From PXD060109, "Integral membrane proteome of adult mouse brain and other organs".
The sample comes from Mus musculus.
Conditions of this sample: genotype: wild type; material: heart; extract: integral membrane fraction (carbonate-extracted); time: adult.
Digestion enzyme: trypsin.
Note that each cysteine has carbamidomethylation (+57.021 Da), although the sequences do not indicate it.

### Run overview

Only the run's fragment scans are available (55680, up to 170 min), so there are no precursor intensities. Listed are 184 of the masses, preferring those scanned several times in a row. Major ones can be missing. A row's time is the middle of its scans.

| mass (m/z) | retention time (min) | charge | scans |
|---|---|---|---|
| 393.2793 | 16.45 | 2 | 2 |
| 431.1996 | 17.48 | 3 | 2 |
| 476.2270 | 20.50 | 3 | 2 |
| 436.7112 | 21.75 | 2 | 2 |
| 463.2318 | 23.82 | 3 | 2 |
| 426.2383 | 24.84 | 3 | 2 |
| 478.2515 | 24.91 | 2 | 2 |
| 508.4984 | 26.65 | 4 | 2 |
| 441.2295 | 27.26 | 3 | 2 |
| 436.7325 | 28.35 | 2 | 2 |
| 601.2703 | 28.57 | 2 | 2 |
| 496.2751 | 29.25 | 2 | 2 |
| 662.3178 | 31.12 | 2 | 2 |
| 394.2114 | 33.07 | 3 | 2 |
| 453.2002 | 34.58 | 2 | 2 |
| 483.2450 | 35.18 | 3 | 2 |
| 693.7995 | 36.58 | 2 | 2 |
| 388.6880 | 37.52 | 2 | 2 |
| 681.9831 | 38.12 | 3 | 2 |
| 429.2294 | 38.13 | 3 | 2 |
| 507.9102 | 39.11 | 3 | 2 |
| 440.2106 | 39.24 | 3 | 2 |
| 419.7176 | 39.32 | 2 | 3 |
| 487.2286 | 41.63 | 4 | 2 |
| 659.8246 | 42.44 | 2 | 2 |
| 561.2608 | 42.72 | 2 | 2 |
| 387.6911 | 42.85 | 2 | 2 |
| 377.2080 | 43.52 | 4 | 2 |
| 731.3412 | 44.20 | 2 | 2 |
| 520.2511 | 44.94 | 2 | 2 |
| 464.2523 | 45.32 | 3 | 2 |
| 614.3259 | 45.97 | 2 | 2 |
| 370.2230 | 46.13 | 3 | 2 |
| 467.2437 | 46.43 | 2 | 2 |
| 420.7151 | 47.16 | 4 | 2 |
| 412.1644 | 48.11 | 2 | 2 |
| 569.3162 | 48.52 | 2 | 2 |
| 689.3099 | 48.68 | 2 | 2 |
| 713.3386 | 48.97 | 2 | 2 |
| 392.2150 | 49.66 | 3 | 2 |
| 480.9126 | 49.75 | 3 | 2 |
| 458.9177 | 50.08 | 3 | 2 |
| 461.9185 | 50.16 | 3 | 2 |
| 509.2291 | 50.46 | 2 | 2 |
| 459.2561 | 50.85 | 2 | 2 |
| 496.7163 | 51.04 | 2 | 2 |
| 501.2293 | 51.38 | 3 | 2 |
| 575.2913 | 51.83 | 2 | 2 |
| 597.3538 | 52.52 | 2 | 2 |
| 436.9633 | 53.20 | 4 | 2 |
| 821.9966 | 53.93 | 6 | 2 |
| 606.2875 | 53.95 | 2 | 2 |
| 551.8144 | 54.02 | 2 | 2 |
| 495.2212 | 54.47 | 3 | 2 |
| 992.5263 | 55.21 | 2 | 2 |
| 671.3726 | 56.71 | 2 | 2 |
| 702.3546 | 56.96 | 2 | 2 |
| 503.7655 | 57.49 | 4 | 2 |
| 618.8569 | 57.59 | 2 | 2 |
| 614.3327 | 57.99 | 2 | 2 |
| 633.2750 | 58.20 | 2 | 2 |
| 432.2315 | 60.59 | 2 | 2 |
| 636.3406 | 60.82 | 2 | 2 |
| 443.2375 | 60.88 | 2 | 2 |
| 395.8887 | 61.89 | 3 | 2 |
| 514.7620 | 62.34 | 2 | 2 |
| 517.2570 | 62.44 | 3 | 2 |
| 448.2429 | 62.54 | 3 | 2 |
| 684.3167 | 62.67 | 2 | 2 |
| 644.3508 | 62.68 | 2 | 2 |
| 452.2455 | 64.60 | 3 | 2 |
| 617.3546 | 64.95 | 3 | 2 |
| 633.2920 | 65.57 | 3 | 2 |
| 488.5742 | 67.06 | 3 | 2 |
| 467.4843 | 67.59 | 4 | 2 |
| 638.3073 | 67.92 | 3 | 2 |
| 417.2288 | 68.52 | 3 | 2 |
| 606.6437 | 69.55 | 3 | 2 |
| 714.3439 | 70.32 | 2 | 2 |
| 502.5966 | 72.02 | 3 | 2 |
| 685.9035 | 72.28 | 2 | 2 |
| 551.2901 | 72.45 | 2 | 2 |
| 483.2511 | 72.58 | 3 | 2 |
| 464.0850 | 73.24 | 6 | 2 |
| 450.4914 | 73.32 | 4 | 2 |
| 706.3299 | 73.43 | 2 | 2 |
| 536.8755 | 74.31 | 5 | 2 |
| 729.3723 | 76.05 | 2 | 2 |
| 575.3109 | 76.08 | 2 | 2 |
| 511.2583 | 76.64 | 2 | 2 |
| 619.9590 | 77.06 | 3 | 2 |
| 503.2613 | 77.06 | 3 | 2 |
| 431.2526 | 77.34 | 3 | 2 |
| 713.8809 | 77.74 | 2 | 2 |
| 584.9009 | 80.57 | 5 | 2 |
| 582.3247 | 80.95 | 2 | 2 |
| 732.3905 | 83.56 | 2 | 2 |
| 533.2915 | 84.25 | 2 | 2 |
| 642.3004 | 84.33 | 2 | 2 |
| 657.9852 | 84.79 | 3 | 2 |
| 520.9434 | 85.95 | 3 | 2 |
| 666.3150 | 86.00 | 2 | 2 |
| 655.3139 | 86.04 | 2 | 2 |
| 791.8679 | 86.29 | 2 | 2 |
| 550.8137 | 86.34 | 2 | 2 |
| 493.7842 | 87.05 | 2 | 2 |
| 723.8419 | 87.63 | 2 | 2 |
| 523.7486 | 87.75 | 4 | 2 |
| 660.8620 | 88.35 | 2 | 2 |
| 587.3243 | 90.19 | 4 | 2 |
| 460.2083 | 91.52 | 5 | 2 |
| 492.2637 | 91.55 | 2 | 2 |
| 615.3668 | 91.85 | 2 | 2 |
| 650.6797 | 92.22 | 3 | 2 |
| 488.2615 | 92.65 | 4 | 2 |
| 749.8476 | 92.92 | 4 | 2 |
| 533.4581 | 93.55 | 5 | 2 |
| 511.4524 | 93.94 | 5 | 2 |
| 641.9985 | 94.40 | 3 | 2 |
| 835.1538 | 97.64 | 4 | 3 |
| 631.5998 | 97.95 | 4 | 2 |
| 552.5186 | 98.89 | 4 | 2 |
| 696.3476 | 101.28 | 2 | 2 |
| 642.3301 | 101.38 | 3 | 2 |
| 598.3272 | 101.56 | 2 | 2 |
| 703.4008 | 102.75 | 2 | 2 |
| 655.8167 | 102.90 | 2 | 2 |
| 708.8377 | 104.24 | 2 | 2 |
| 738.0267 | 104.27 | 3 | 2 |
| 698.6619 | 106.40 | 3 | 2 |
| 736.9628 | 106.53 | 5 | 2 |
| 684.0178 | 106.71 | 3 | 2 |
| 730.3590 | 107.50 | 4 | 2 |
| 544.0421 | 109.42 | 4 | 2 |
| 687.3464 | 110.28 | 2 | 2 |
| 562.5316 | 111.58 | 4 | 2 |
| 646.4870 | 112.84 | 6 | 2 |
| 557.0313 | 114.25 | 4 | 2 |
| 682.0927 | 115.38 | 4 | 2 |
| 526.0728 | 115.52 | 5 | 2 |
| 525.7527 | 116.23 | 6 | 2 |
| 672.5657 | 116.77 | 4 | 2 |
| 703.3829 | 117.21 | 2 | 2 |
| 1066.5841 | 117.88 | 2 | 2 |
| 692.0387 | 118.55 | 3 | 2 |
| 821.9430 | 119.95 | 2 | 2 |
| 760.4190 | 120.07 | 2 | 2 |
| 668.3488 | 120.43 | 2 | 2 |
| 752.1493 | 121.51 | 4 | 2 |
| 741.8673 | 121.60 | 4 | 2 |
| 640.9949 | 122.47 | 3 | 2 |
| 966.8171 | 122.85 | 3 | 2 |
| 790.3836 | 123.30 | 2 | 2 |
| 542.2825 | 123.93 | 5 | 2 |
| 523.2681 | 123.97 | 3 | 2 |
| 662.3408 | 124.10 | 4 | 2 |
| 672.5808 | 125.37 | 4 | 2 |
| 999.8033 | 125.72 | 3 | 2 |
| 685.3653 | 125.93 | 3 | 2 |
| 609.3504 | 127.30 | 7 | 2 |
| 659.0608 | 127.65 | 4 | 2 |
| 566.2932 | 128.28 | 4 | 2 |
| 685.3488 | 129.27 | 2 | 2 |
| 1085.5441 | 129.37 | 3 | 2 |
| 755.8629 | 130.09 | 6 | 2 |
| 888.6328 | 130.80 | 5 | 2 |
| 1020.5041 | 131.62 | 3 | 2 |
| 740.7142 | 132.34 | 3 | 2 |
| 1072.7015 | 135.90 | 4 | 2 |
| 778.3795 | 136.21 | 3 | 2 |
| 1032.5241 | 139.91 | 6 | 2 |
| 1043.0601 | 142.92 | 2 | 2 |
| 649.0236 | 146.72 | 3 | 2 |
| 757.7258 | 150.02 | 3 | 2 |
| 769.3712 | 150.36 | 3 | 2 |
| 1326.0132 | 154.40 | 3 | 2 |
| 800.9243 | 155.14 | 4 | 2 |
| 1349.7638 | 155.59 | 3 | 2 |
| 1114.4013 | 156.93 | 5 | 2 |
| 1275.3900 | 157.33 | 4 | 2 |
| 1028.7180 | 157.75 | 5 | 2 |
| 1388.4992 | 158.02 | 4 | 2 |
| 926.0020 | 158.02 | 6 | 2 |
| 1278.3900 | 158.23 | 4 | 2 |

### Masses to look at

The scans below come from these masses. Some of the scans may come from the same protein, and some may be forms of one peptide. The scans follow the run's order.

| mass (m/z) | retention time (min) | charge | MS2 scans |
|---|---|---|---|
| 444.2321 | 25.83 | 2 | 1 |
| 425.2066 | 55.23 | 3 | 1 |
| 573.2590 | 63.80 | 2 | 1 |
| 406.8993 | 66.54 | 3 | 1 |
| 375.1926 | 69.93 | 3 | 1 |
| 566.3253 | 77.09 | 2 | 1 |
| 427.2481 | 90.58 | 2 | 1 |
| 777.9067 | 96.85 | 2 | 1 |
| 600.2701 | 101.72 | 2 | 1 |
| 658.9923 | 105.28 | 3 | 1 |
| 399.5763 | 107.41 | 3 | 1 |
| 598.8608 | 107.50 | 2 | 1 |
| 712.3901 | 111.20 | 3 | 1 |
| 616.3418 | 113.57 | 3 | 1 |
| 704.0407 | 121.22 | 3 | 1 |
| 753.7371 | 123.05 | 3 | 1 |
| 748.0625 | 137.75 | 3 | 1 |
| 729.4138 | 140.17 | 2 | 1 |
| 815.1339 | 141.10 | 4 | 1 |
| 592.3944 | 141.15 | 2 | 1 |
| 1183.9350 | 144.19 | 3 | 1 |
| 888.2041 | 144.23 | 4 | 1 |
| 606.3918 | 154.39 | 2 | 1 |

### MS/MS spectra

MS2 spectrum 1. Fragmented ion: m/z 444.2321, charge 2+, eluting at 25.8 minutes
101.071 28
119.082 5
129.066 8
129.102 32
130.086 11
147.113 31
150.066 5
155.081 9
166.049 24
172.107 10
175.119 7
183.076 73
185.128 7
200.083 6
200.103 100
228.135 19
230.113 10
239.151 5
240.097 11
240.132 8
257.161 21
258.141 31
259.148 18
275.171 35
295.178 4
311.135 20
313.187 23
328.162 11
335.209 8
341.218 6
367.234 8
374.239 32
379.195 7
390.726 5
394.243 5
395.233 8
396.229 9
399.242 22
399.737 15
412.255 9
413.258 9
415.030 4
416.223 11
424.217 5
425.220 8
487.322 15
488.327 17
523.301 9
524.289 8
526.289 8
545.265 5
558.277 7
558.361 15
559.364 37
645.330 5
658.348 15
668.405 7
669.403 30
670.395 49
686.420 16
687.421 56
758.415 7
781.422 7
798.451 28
Fragment annotation: none made
Sequence: unknown

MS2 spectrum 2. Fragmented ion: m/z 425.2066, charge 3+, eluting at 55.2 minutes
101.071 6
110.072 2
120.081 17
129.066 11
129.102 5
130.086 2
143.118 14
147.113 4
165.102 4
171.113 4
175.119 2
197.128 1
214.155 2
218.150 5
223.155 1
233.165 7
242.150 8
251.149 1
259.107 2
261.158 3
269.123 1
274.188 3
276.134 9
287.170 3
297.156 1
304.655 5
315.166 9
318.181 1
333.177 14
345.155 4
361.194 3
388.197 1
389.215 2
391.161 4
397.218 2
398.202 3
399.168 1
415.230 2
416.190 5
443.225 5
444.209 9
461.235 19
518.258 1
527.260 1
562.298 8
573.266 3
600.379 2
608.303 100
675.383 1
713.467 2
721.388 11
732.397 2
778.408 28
Fragment annotation:
175.119 y1
274.188 y2
389.215 y3
518.258 y4
573.266 y9++
120.081 Imm-F
Sequence: KTYFSEEDVR
Confidence: fairly confident, 90%

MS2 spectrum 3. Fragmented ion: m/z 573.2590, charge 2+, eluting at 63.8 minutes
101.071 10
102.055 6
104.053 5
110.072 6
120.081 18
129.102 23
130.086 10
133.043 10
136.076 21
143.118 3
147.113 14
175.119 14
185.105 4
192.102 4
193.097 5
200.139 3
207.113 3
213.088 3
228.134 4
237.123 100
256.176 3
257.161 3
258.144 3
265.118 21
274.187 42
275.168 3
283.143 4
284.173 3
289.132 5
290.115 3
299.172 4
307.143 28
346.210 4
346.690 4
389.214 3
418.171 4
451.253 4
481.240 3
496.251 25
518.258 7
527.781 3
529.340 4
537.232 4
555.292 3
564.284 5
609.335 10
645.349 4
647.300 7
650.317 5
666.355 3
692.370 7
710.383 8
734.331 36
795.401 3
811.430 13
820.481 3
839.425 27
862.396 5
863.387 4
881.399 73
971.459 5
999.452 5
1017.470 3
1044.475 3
Compared with scan 2, this peptide measures about 128.09 Da lighter. Shared peaks include that scan's y1, y2, y3 and y4.
Fragment annotation:
175.119 y1
274.187 y2
389.214 y3
518.258 y4
647.300 y5
734.331 y6
881.399 y7
265.118 b2
256.176 y2-H2O
257.161 y2-NH3
863.387 y7-H2O
237.123 a2
102.055 Imm-E
120.081 Imm-F
136.076 Imm-Y
Sequence: TYFSEEDVR
Confidence: confident, 99%

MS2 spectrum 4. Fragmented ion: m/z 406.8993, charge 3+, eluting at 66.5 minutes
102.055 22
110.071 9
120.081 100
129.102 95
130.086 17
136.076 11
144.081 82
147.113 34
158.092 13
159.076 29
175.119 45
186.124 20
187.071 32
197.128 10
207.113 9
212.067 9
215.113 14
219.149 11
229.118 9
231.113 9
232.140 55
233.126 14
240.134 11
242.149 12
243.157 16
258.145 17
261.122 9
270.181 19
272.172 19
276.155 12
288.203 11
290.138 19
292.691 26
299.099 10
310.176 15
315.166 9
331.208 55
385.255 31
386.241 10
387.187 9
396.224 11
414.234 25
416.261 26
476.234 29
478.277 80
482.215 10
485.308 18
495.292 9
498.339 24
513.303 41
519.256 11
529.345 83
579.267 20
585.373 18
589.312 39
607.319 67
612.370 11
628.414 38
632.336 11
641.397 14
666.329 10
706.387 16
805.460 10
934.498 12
Fragment annotation:
175.119 y1
232.140 y2
331.208 y3
478.277 y4
607.319 y5
706.387 y6
805.460 y7
934.498 y8
414.234 b4
513.303 b5
612.370 b6
158.092 y1-NH3
215.113 y2-NH3
589.312 y5-H2O
396.224 b4-H2O
495.292 b5-H2O
129.102 a2
386.241 a4
485.308 a5
186.124 int. GK
229.118 int. EV
240.134 int. KE-H2O
258.145 int. KE
315.166 int. GKE
102.055 Imm-E
120.081 Imm-F
Sequence: VGKEVVEFVGR
Confidence: confident, 99%

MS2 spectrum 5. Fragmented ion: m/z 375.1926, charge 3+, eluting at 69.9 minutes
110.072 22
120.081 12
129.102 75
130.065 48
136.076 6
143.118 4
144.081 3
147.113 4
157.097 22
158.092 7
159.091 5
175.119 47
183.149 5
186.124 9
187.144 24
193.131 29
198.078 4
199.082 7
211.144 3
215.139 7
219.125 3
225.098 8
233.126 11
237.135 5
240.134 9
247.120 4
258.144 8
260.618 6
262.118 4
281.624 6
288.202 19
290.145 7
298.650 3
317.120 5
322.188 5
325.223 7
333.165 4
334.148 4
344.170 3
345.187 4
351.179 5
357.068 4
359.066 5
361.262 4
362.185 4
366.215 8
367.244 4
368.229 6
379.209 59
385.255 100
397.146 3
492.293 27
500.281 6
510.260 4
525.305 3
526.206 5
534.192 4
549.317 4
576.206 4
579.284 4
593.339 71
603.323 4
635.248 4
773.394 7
Fragment annotation:
175.119 y1
288.202 y2
385.255 y3
193.131 y3++
500.281 y4
773.394 y6
351.179 b3
158.092 y1-NH3
367.244 y3-H2O
368.229 y3-NH3
333.165 b3-H2O
334.148 b3-NH3
186.124 a2
526.206 int. HSWD
110.072 Imm-H
159.091 Imm-W
Sequence: NVHSWDPLR
Confidence: confident, 99%

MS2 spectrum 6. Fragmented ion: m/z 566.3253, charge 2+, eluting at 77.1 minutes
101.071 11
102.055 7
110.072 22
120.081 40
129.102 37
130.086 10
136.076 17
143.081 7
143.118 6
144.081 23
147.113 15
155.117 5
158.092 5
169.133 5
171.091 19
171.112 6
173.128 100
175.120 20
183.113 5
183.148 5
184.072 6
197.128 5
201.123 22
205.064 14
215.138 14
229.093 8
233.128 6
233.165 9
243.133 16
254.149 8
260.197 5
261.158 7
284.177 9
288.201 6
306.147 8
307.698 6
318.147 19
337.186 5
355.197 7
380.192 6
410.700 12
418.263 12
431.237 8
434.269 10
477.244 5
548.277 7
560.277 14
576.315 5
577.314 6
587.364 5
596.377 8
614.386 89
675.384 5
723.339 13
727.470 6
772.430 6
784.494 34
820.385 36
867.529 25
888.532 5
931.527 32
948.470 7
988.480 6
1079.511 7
Fragment annotation:
147.113 y1
260.197 y2
418.263 y4
614.386 y6
307.698 y6++
727.470 y7
784.494 y8
931.527 y9
201.123 b2
129.102 y1-H2O
130.086 y1-NH3
596.377 y6-H2O
867.529 y9-CH4SO
183.113 b2-H2O
173.128 a2
254.149 int. PVG
318.147 int. M[Oxidation]GL
355.197 int. PVGT
Sequence: TVM[Oxidation]GLPVGTLK
Confidence: confident, 99%

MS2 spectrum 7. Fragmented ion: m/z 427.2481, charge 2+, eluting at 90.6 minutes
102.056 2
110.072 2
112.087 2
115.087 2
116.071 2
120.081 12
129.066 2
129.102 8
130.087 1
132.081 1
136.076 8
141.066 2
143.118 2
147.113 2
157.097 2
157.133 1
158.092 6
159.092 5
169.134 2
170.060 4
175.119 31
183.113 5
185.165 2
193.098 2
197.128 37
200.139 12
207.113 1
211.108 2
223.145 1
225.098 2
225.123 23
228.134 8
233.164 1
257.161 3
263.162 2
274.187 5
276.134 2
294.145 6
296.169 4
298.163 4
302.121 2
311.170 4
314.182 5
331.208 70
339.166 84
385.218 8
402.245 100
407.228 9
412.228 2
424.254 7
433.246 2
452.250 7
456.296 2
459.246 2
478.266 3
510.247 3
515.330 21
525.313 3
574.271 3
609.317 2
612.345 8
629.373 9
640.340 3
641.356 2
Fragment annotation:
175.119 y1
274.187 y2
331.208 y3
402.245 y4
515.330 y5
629.373 y6
225.123 b2
339.166 b3
452.250 b4
158.092 y1-NH3
257.161 y2-NH3
314.182 y3-NH3
385.218 y4-NH3
612.345 y6-NH3
207.113 b2-H2O
197.128 a2
311.170 a3
424.254 a4
129.066 int. AG
129.102 int. GV-CO
157.097 int. GV
200.139 int. LN-CO
228.134 int. LN
112.087 Imm-R-NH3
Sequence: [Gln->pyro-Glu]-QLNLAGVR
Confidence: confident, 99%

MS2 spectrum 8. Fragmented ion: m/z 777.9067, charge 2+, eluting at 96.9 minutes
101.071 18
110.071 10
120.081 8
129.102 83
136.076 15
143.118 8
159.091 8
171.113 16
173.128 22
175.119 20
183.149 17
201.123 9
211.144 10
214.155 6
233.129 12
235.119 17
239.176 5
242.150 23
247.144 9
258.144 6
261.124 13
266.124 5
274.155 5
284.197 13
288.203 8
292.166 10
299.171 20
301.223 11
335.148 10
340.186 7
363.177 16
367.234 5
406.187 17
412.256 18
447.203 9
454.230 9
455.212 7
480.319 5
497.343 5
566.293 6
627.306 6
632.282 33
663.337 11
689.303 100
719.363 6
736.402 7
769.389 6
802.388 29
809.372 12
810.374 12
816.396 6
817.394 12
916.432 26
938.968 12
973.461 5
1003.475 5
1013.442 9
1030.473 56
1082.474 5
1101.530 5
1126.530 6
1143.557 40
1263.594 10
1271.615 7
Fragment annotation:
175.119 y1
335.148 y2
406.187 y3
632.282 y5
689.303 y6
802.388 y7
916.432 y8
1030.473 y9
1143.557 y10
1271.615 y11
171.113 b2
284.197 b3
412.256 b4
1013.442 y9-NH3
1126.530 y10-NH3
627.306 y11-H2O++
736.402 b7-NH3
143.118 a2
769.389 parent-NH3++
214.155 int. LQ-CO
242.150 int. LQ
299.171 int. GLQ
101.071 Imm-Q
Sequence: LGLQLNNLGPEACR
Confidence: confident, 99%

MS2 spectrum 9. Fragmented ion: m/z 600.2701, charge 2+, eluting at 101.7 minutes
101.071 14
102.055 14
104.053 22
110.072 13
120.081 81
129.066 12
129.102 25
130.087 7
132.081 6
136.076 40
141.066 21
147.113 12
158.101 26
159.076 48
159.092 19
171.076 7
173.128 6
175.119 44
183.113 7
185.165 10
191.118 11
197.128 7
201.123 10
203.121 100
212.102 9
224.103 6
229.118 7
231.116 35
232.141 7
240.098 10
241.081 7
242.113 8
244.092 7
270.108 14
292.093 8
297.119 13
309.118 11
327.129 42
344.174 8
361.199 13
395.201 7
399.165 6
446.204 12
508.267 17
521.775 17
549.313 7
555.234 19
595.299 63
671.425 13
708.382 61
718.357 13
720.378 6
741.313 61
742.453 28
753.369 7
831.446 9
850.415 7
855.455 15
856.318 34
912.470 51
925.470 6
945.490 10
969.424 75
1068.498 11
Fragment annotation:
175.119 y1
232.141 y2
395.201 y3
555.234 y4
741.313 y5
969.424 y7
1068.498 y8
231.116 b2
203.121 a2
104.053 Imm-M
136.076 Imm-Y
159.092 Imm-W
Sequence: MVLDWCYGR
Confidence: confident, 99%

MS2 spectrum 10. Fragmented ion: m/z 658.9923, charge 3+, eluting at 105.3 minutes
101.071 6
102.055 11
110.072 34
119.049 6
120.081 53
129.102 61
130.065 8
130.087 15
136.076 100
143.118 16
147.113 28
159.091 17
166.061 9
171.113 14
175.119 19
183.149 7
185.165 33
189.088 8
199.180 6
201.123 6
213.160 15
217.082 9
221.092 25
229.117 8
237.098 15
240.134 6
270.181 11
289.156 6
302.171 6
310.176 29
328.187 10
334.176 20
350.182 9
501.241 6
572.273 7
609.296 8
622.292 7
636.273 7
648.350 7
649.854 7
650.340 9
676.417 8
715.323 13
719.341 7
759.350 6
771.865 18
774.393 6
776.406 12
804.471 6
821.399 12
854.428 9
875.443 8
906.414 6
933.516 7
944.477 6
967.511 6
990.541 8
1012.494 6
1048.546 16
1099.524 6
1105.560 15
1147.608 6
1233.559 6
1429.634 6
Fragment annotation:
147.113 y1
310.176 y2
774.393 y6
1012.494 y8
1099.524 y9
622.292 y11++
1429.634 y13
715.323 y13++
771.865 y14++
821.399 y15++
221.092 b2
334.176 b3
129.102 y1-H2O
130.087 y1-NH3
143.118 int. GI-CO
171.113 int. GI
185.165 int. IV-CO
189.088 int. TS
201.123 int. LD-CO
213.160 int. IV
229.117 int. LD
270.181 int. GIV
328.187 int. VLD
110.072 Imm-H
120.081 Imm-F
136.076 Imm-Y
Sequence: YGIVLDAGSSHTSMFVYK
Confidence: confident, 99%

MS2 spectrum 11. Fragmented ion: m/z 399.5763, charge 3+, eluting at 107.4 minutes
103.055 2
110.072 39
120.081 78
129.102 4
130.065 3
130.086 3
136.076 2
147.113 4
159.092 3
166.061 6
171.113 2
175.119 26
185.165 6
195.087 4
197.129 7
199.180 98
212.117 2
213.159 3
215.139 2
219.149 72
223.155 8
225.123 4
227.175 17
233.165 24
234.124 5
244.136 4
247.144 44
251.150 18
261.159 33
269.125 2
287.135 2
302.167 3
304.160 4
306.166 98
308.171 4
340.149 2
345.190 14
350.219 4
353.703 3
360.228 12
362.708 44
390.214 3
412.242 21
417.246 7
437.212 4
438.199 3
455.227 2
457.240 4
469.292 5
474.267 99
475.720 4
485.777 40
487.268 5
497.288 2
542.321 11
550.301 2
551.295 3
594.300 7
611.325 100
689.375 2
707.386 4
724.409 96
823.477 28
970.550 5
Fragment annotation:
175.119 y1
304.160 y2
417.246 y3
474.267 y4
611.325 y5
306.166 y5++
724.409 y6
362.708 y6++
823.477 y7
412.242 y7++
970.550 y8
485.777 y8++
542.321 y9++
227.175 b2
287.135 y2-NH3
457.240 y4-NH3
594.300 y5-NH3
707.386 y6-NH3
353.703 y6-H2O++
199.180 a2
171.113 int. GL
185.165 int. VL-CO
195.087 int. HG
213.159 int. VL
219.149 int. FV-CO
223.155 int. LH-CO
233.165 int. LF-CO
247.144 int. FV
251.150 int. LH
261.159 int. LF
308.171 int. LHG
350.219 int. VLH
360.228 int. LFV
437.212 int. HGLE
497.288 int. FVLH
110.072 Imm-H
120.081 Imm-F
Sequence: LLFVLHGLER
Confidence: confident, 99%

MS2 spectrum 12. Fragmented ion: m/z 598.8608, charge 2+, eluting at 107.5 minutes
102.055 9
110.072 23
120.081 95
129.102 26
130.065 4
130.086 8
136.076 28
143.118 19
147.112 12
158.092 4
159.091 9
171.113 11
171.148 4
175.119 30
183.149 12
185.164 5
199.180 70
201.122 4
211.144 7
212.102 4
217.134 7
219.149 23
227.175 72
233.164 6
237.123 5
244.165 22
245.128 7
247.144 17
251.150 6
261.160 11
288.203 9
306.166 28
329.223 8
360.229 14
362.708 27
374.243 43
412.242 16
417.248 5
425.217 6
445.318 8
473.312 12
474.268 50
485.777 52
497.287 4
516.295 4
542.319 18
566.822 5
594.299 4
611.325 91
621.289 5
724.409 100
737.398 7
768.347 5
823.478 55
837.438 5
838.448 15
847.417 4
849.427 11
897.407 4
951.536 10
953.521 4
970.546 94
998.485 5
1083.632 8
Same neutral mass as scan 11, at another charge and at about the same time. The peaks in common include scan 11's y5++, y6, y6++, y7, y7++, y8, y8++ and y9++.
Fragment annotation:
175.119 y1
417.248 y3
474.268 y4
611.325 y5
306.166 y5++
724.409 y6
362.708 y6++
823.478 y7
412.242 y7++
970.546 y8
485.777 y8++
1083.632 y9
542.319 y9++
227.175 b2
374.243 b3
473.312 b4
158.092 y1-NH3
594.299 y5-NH3
953.521 y8-NH3
199.180 a2
445.318 a4
143.118 int. GL-CO
171.113 int. GL
219.149 int. FV-CO
233.164 int. LF-CO
247.144 int. FV
251.150 int. LH
261.160 int. LF
360.229 int. LFV
497.287 int. FVLH
102.055 Imm-E
110.072 Imm-H
120.081 Imm-F
Sequence: LLFVLHGLER
Confidence: confident, 99%

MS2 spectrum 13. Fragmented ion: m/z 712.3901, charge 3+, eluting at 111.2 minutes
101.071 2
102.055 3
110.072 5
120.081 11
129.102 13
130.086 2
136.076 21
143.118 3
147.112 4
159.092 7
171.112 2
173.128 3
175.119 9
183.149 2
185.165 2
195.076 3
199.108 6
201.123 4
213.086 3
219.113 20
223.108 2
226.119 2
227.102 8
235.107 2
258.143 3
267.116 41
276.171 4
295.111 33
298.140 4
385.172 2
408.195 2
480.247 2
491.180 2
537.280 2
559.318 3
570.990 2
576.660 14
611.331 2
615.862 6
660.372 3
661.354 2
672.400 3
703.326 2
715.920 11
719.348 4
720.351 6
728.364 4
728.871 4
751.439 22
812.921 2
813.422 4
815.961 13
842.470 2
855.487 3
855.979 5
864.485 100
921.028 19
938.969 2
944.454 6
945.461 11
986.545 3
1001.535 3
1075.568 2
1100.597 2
Fragment annotation:
175.119 y1
660.372 y6
559.318 y10++
615.862 y11++
672.400 y12++
715.920 y13++
751.439 y14++
815.961 y15++
864.485 y16++
576.660 y16+++
921.028 y17++
986.545 y18++
295.111 b2
408.195 b3
1001.535 y9-NH3
1100.597 y10-NH3
855.487 y16-H2O++
855.979 y16-NH3++
267.116 a2
173.128 int. SI-CO
199.108 int. PE-CO
201.123 int. SI
227.102 int. PE
298.140 int. PEA
385.172 int. PEAS
102.055 Imm-E
136.076 Imm-Y
Sequence: YMLPEASILVTTRPSTISR
Confidence: confident, 99%

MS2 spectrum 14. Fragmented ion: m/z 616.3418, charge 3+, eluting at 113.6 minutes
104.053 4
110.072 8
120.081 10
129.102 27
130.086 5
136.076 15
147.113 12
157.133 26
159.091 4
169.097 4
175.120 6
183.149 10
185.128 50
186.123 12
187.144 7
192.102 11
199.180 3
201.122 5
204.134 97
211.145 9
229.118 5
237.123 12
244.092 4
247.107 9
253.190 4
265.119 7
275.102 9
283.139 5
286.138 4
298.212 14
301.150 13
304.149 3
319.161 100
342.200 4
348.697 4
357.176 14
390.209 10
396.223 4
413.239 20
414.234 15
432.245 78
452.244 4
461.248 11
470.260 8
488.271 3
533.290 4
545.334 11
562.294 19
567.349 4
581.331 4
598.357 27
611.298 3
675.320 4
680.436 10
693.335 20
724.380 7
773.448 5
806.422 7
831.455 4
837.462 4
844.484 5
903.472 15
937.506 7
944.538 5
Fragment annotation:
175.120 y1
390.209 y4
461.248 y5
562.294 y6
693.335 y7
806.422 y8
903.472 y9
452.244 y9++
265.119 b2
831.455 b7
944.538 b8
675.320 y7-H2O
247.107 b2-H2O
237.123 a2
104.053 Imm-M
136.076 Imm-Y
Sequence: YTPLKEVLPLMTAAGSR
Confidence: confident, 99%

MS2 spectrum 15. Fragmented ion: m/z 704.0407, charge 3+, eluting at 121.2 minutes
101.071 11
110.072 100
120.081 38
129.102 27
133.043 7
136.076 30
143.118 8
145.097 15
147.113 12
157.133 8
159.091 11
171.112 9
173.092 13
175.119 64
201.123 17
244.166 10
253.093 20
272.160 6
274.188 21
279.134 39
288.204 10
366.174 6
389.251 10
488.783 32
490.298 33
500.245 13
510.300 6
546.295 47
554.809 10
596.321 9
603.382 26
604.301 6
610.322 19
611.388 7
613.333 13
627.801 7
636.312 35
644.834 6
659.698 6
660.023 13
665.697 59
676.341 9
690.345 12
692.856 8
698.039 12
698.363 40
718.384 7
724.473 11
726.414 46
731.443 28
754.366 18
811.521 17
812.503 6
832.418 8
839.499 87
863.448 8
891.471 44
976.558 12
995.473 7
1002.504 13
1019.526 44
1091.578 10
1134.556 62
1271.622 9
Fragment annotation:
175.119 y1
288.204 y2
389.251 y3
490.298 y4
603.382 y5
731.443 y6
891.471 y7
1019.526 y8
1134.556 y9
1271.622 y10
636.312 y10++
692.856 y11++
863.448 y14++
665.697 y16+++
500.245 b4
613.333 b5
726.414 b6
839.499 b7
976.558 b8
488.783 b8++
1091.578 b9
546.295 b9++
610.322 b10++
690.345 b11++
754.366 b12++
1002.504 y8-NH3
627.801 y10-NH3++
201.123 a2
698.039 parent-H2O+++
698.363 parent-NH3+++
253.093 int. HD
366.174 int. LHD
101.071 Imm-Q
110.072 Imm-H
133.043 Imm-C(cam)
Sequence: DLRDLLLHDQCQITTLR
Confidence: confident, 99%

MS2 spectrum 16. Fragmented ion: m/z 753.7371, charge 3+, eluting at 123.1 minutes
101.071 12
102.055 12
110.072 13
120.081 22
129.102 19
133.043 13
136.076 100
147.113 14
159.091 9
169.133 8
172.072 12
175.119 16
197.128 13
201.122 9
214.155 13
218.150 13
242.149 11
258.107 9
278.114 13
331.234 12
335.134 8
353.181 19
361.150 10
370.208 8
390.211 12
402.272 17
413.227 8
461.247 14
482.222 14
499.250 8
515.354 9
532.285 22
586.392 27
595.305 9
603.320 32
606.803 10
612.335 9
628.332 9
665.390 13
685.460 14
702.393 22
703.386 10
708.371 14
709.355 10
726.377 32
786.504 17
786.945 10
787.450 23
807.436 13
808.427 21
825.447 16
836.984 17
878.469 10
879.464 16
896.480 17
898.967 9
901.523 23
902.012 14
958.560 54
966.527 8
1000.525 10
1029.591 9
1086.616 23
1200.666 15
Fragment annotation:
147.113 y1
218.150 y2
331.234 y3
402.272 y4
515.354 y5
586.392 y6
685.460 y7
786.504 y8
901.523 y9
958.560 y10
1029.591 y11
1086.616 y12
1200.666 y13
242.149 b2
370.208 b3
499.250 b4
612.335 b5
726.377 b6
825.447 b7
896.480 b8
129.102 y1-H2O
201.122 y2-NH3
1000.525 y20-H2O++
353.181 b3-NH3
482.222 b4-NH3
595.305 b5-NH3
708.371 b6-H2O
709.355 b6-NH3
807.436 b7-H2O
808.427 b7-NH3
878.469 b8-H2O
879.464 b8-NH3
101.071 a1
214.155 a2
172.072 int. NG
258.107 int. QE
278.114 int. YN
335.134 int. YNG
102.055 Imm-E
136.076 Imm-Y
Sequence: QLQELNVAYNGAGDTVALALAK
Confidence: confident, 99%

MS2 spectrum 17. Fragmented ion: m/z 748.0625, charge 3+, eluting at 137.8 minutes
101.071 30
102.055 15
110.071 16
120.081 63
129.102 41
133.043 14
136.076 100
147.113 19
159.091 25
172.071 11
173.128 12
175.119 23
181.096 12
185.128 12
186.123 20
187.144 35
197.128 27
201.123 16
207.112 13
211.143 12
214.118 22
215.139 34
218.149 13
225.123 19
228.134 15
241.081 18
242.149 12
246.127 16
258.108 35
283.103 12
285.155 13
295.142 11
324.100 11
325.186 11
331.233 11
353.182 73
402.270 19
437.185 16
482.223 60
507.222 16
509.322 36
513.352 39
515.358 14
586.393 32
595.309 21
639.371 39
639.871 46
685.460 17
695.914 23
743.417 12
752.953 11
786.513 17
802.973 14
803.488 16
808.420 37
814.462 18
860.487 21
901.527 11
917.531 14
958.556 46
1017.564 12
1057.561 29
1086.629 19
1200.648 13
Against scan 16, this peptide measures about 17.02 Da lighter. Recurring here: that scan's y4, y5, y6, y7, y8, y9, y10 and y13. Shifted by that mass: scan 16's b2 to 225.123, b3 to 353.182, b4 to 482.223, b5 to 595.309, b7 to 808.420.
Fragment annotation:
147.113 y1
218.149 y2
331.233 y3
402.270 y4
515.358 y5
586.393 y6
685.460 y7
786.513 y8
901.527 y9
958.556 y10
1200.648 y13
225.123 b2
353.182 b3
482.223 b4
595.309 b5
808.420 b7
129.102 y1-H2O
201.123 y2-NH3
1057.561 y21-NH3++
207.112 b2-H2O
197.128 a2
325.186 a3
172.071 int. NG
185.128 int. AL
186.123 int. NV-CO
214.118 int. NV
228.134 int. LN
242.149 int. LQ
258.108 int. QE
285.155 int. NVA
101.071 Imm-Q
102.055 Imm-E
136.076 Imm-Y
Sequence: [Gln->pyro-Glu]-QLQELNVAYNGAGDTVALALAK
Confidence: confident, 99%

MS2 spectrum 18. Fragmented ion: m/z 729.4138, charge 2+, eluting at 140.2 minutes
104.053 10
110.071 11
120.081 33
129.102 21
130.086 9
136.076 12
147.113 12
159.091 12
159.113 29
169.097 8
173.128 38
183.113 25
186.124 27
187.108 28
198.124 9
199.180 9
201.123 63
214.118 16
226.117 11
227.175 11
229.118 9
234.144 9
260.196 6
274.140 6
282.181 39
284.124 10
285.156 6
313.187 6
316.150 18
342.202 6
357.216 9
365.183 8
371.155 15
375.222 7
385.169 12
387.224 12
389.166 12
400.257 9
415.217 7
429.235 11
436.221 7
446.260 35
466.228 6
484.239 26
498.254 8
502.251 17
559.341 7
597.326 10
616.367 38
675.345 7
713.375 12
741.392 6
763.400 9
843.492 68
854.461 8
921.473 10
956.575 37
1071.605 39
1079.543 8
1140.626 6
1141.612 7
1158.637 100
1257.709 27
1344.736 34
Fragment annotation:
147.113 y1
260.196 y2
375.222 y3
446.260 y4
559.341 y5
616.367 y6
843.492 y8
956.575 y9
1071.605 y10
1158.637 y11
1257.709 y12
1344.736 y13
201.123 b2
387.224 b4
502.251 b5
129.102 y1-H2O
130.086 y1-NH3
357.216 y3-H2O
429.235 y4-NH3
713.375 y7-NH3
1140.626 y11-H2O
1141.612 y11-NH3
183.113 b2-H2O
282.181 b3-H2O
484.239 b5-H2O
597.326 b6-H2O
173.128 a2
159.113 int. SV-CO
169.097 int. SV-H2O
187.108 int. SV
199.180 int. LI-CO
227.175 int. LI
229.118 int. DL
274.140 int. SVS
285.156 int. ING
316.150 int. SDL
342.202 int. DLI
389.166 int. SVSD
415.217 int. VSDL
Sequence: ISVSDLINGIAS[Formyl]LK
Confidence: fairly confident, 90%

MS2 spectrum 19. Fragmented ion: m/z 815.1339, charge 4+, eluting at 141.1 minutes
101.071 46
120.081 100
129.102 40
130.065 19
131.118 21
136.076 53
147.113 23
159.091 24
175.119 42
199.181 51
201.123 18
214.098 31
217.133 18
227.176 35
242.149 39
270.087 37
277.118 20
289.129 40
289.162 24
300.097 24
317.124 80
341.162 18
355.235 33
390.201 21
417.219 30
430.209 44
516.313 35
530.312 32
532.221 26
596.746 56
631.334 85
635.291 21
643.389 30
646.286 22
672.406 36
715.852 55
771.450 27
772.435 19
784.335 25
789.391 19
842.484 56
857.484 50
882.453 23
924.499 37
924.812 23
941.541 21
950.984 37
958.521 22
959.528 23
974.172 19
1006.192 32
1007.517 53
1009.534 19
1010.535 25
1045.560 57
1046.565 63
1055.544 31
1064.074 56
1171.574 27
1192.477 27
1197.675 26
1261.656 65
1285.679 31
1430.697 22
Fragment annotation:
175.119 y1
289.162 y2
924.499 y9
1055.544 y10
1430.697 y13
715.852 y13++
789.391 y14++
635.291 b5
532.221 b9++
1192.477 b10
596.746 b10++
646.286 b11++
784.335 b13++
390.201 int. FEL
120.081 Imm-F
Sequence: RHPDEPSEDEVFELFPMFMGGLLSAHNR
Confidence: fairly confident, 90%

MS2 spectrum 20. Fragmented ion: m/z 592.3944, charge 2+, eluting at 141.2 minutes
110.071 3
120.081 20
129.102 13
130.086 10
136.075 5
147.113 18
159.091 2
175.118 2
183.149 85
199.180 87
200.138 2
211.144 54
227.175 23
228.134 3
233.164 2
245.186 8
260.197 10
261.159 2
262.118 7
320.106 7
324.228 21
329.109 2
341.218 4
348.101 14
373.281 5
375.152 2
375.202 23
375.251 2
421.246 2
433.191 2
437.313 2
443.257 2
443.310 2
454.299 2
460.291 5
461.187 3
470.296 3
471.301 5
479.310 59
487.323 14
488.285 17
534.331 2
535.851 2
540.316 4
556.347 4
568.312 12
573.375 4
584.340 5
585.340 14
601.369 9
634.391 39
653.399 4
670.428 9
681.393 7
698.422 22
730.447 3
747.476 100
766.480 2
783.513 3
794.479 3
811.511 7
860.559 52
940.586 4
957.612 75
Fragment annotation:
147.113 y1
260.197 y2
373.281 y3
487.323 y4
634.391 y5
747.476 y6
860.559 y7
957.612 y8
479.310 y8++
535.851 y9++
227.175 b2
324.228 b3
437.313 b4
811.511 b7
129.102 y1-H2O
130.086 y1-NH3
470.296 y4-NH3
730.447 y6-NH3
940.586 y8-NH3
794.479 b7-NH3
199.180 a2
783.513 a7
183.149 int. LP-CO
200.138 int. NL-CO
211.144 int. LP
228.134 int. NL
233.164 int. LF-CO
261.159 int. LF
262.118 int. FN
341.218 int. NLL
375.202 int. LFN
488.285 int. LLFN
585.340 int. PLLFN
698.422 int. PLLFNL
120.081 Imm-F
Sequence: ILPLLFNLLK
Confidence: confident, 99%

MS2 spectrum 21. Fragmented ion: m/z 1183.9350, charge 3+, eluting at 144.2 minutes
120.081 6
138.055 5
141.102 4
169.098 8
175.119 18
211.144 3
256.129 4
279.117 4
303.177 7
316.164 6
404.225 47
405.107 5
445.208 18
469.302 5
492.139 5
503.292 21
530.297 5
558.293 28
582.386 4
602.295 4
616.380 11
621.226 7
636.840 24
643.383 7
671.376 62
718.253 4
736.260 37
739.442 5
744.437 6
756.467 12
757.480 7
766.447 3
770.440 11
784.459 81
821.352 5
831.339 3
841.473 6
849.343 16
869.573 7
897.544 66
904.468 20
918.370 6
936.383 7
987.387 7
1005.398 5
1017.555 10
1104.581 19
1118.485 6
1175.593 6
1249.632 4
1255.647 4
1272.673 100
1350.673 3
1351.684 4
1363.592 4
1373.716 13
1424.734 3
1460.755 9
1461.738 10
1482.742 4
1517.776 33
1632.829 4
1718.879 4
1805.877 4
Fragment annotation:
175.119 y1
303.177 y2
404.225 y3
503.292 y4
616.380 y5
744.437 y6
904.468 y7
1017.555 y8
1104.581 y9
1272.673 y11
636.840 y11++
1373.716 y12
1460.755 y13
211.144 b2
558.293 b5
671.376 b6
784.459 b7
897.544 b8
1517.776 b13
1255.647 y11-NH3
766.447 b7-H2O
530.297 a5
643.383 a6
756.467 a7
141.102 int. PA-CO
169.098 int. PA
256.129 int. PAS
316.164 int. PAF
405.107 int. CED
445.208 int. PAFE
469.302 int. ELLI
492.139 int. SCED
736.260 int. PFSCED
120.081 Imm-F
Sequence: LPAFELLIPFSCEDLSSLGSTPASLCQLVTQR
Confidence: confident, 99%

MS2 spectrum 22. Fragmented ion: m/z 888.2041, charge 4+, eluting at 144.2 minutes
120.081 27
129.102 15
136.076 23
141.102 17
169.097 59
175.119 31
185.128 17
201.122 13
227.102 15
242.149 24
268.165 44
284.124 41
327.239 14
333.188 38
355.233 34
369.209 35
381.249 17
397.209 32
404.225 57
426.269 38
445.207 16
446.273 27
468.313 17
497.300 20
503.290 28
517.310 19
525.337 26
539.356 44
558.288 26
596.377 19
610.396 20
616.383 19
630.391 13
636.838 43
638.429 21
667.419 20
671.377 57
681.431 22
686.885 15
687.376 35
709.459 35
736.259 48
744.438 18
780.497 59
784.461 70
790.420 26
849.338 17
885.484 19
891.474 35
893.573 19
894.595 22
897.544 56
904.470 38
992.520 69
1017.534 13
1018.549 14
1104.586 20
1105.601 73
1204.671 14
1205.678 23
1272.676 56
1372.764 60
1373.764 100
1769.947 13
Same neutral mass as scan 21, in a different charge state and at about the same time. The peaks in common include that scan's y3, y4, y5, y6, y7, y9, y11 and y11++.
Fragment annotation:
175.119 y1
404.225 y3
503.290 y4
616.383 y5
744.438 y6
904.470 y7
1104.586 y9
1272.676 y11
636.838 y11++
558.288 b5
671.377 b6
784.461 b7
897.544 b8
445.207 int. PAFE
736.259 int. PFSCED
120.081 Imm-F
Sequence: LPAFELLIPFSCEDLSSLGSTPASLCQLVTQR
Confidence: fairly confident, 90%
Apparently also in the isolation window: IAVALAVAAIPEGLPAVITTCLALGTR [z=3] - b2 185.128, y3 333.188, b4 355.233, y4 446.273, y5 517.310, b6 539.356, y6 630.391, b8 709.459, b9 780.497, y7 790.420, y8 891.474, y9 992.520, y10 1105.601, y11 1204.671, y13 1372.764

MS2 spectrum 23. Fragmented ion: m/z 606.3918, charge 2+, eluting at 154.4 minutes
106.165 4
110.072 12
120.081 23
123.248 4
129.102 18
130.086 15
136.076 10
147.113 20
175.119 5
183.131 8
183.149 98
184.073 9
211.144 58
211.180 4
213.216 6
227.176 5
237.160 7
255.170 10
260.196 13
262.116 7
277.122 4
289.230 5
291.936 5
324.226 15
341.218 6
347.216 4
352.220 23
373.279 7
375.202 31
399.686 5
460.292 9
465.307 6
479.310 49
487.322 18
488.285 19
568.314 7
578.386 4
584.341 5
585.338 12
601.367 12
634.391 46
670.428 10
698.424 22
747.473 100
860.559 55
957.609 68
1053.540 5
Against scan 20, this peptide measures about 27.99 Da heavier. Recurring here: that scan's y2, y3, y4, y5, y6, y7, y8 and y8++. Moved by the same mass: that scan's b2 to 255.170, b3 to 352.220, b4 to 465.307.
Fragment annotation:
147.113 y1
260.196 y2
373.279 y3
487.322 y4
634.391 y5
747.473 y6
860.559 y7
957.609 y8
479.310 y8++
255.170 b2
352.220 b3
465.307 b4
578.386 b5
129.102 y1-H2O
130.086 y1-NH3
237.160 b2-H2O
227.176 a2
324.226 a3
183.149 int. LP-CO
211.144 int. LP
262.116 int. FN
341.218 int. NLL
375.202 int. LFN
488.285 int. LLFN
585.338 int. PLLFN
698.424 int. PLLFNL
120.081 Imm-F
Sequence: [Formyl]-ILPLLFNLLK
Confidence: fairly confident, 85%

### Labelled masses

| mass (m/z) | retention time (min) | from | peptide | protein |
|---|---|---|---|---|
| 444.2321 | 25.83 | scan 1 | not assigned | - |
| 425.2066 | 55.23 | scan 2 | KTYFSEEDVR | Nlrx1 |
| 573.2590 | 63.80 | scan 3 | TYFSEEDVR | Nlrx1 |
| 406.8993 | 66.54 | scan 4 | VGKEVVEFVGR | Nlrx1 |
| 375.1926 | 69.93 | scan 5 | NVHSWDPLR | Nlrx1 |
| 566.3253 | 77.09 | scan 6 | TVM[Oxidation]GLPVGTLK | Entpd2 |
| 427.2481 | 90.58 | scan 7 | [Gln->pyro-Glu]-QLNLAGVR | Nlrx1 |
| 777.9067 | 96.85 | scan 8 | LGLQLNNLGPEACR | Nlrx1 |
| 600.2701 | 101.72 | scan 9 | MVLDWCYGR | Nlrx1 |
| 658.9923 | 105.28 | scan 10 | YGIVLDAGSSHTSMFVYK | Entpd2 |
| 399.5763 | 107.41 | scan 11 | LLFVLHGLER | Nlrx1 |
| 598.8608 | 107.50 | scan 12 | LLFVLHGLER | Nlrx1 |
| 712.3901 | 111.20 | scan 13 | YMLPEASILVTTRPSTISR | Nlrx1 |
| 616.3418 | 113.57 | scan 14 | YTPLKEVLPLMTAAGSR | Nlrx1 |
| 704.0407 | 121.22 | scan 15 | DLRDLLLHDQCQITTLR | Nlrx1 |
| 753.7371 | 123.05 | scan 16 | QLQELNVAYNGAGDTVALALAK | Nlrx1 |
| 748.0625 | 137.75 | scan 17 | [Gln->pyro-Glu]-QLQELNVAYNGAGDTVALALAK | Nlrx1 |
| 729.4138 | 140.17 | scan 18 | ISVSDLINGIAS[Formyl]LK | Cd47 |
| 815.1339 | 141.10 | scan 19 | RHPDEPSEDEVFELFPMFMGGLLSAHNR | Nlrx1 |
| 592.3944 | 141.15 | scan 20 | ILPLLFNLLK | Nlrx1 |
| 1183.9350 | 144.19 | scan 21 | LPAFELLIPFSCEDLSSLGSTPASLCQLVTQR | Nlrx1 |
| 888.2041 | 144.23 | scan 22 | LPAFELLIPFSCEDLSSLGSTPASLCQLVTQR | Nlrx1 |
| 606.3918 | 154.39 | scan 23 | [Formyl]-ILPLLFNLLK | Nlrx1 |

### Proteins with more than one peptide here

- Scans 2, 3, 4, 5, 7, 8, 9, 11, 12, 13, 14, 15, 16, 17, 19, 20, 21, 22 and 23: 15 peptides of NLR family member X1 (Nlrx1, Q3TL44). These scans cover residues 179-246, 279-297, 441-450, 518-528, 548-557, 609-636, 700-707, 755-785, 836-857 and 920-928 of its 975 residues.
- Scans 6 and 10: 2 peptides of Ectonucleoside triphosphate diphosphohydrolase 2 (Entpd2, O55026). These scans cover residues 40-57 and 357-367 of its 495 residues.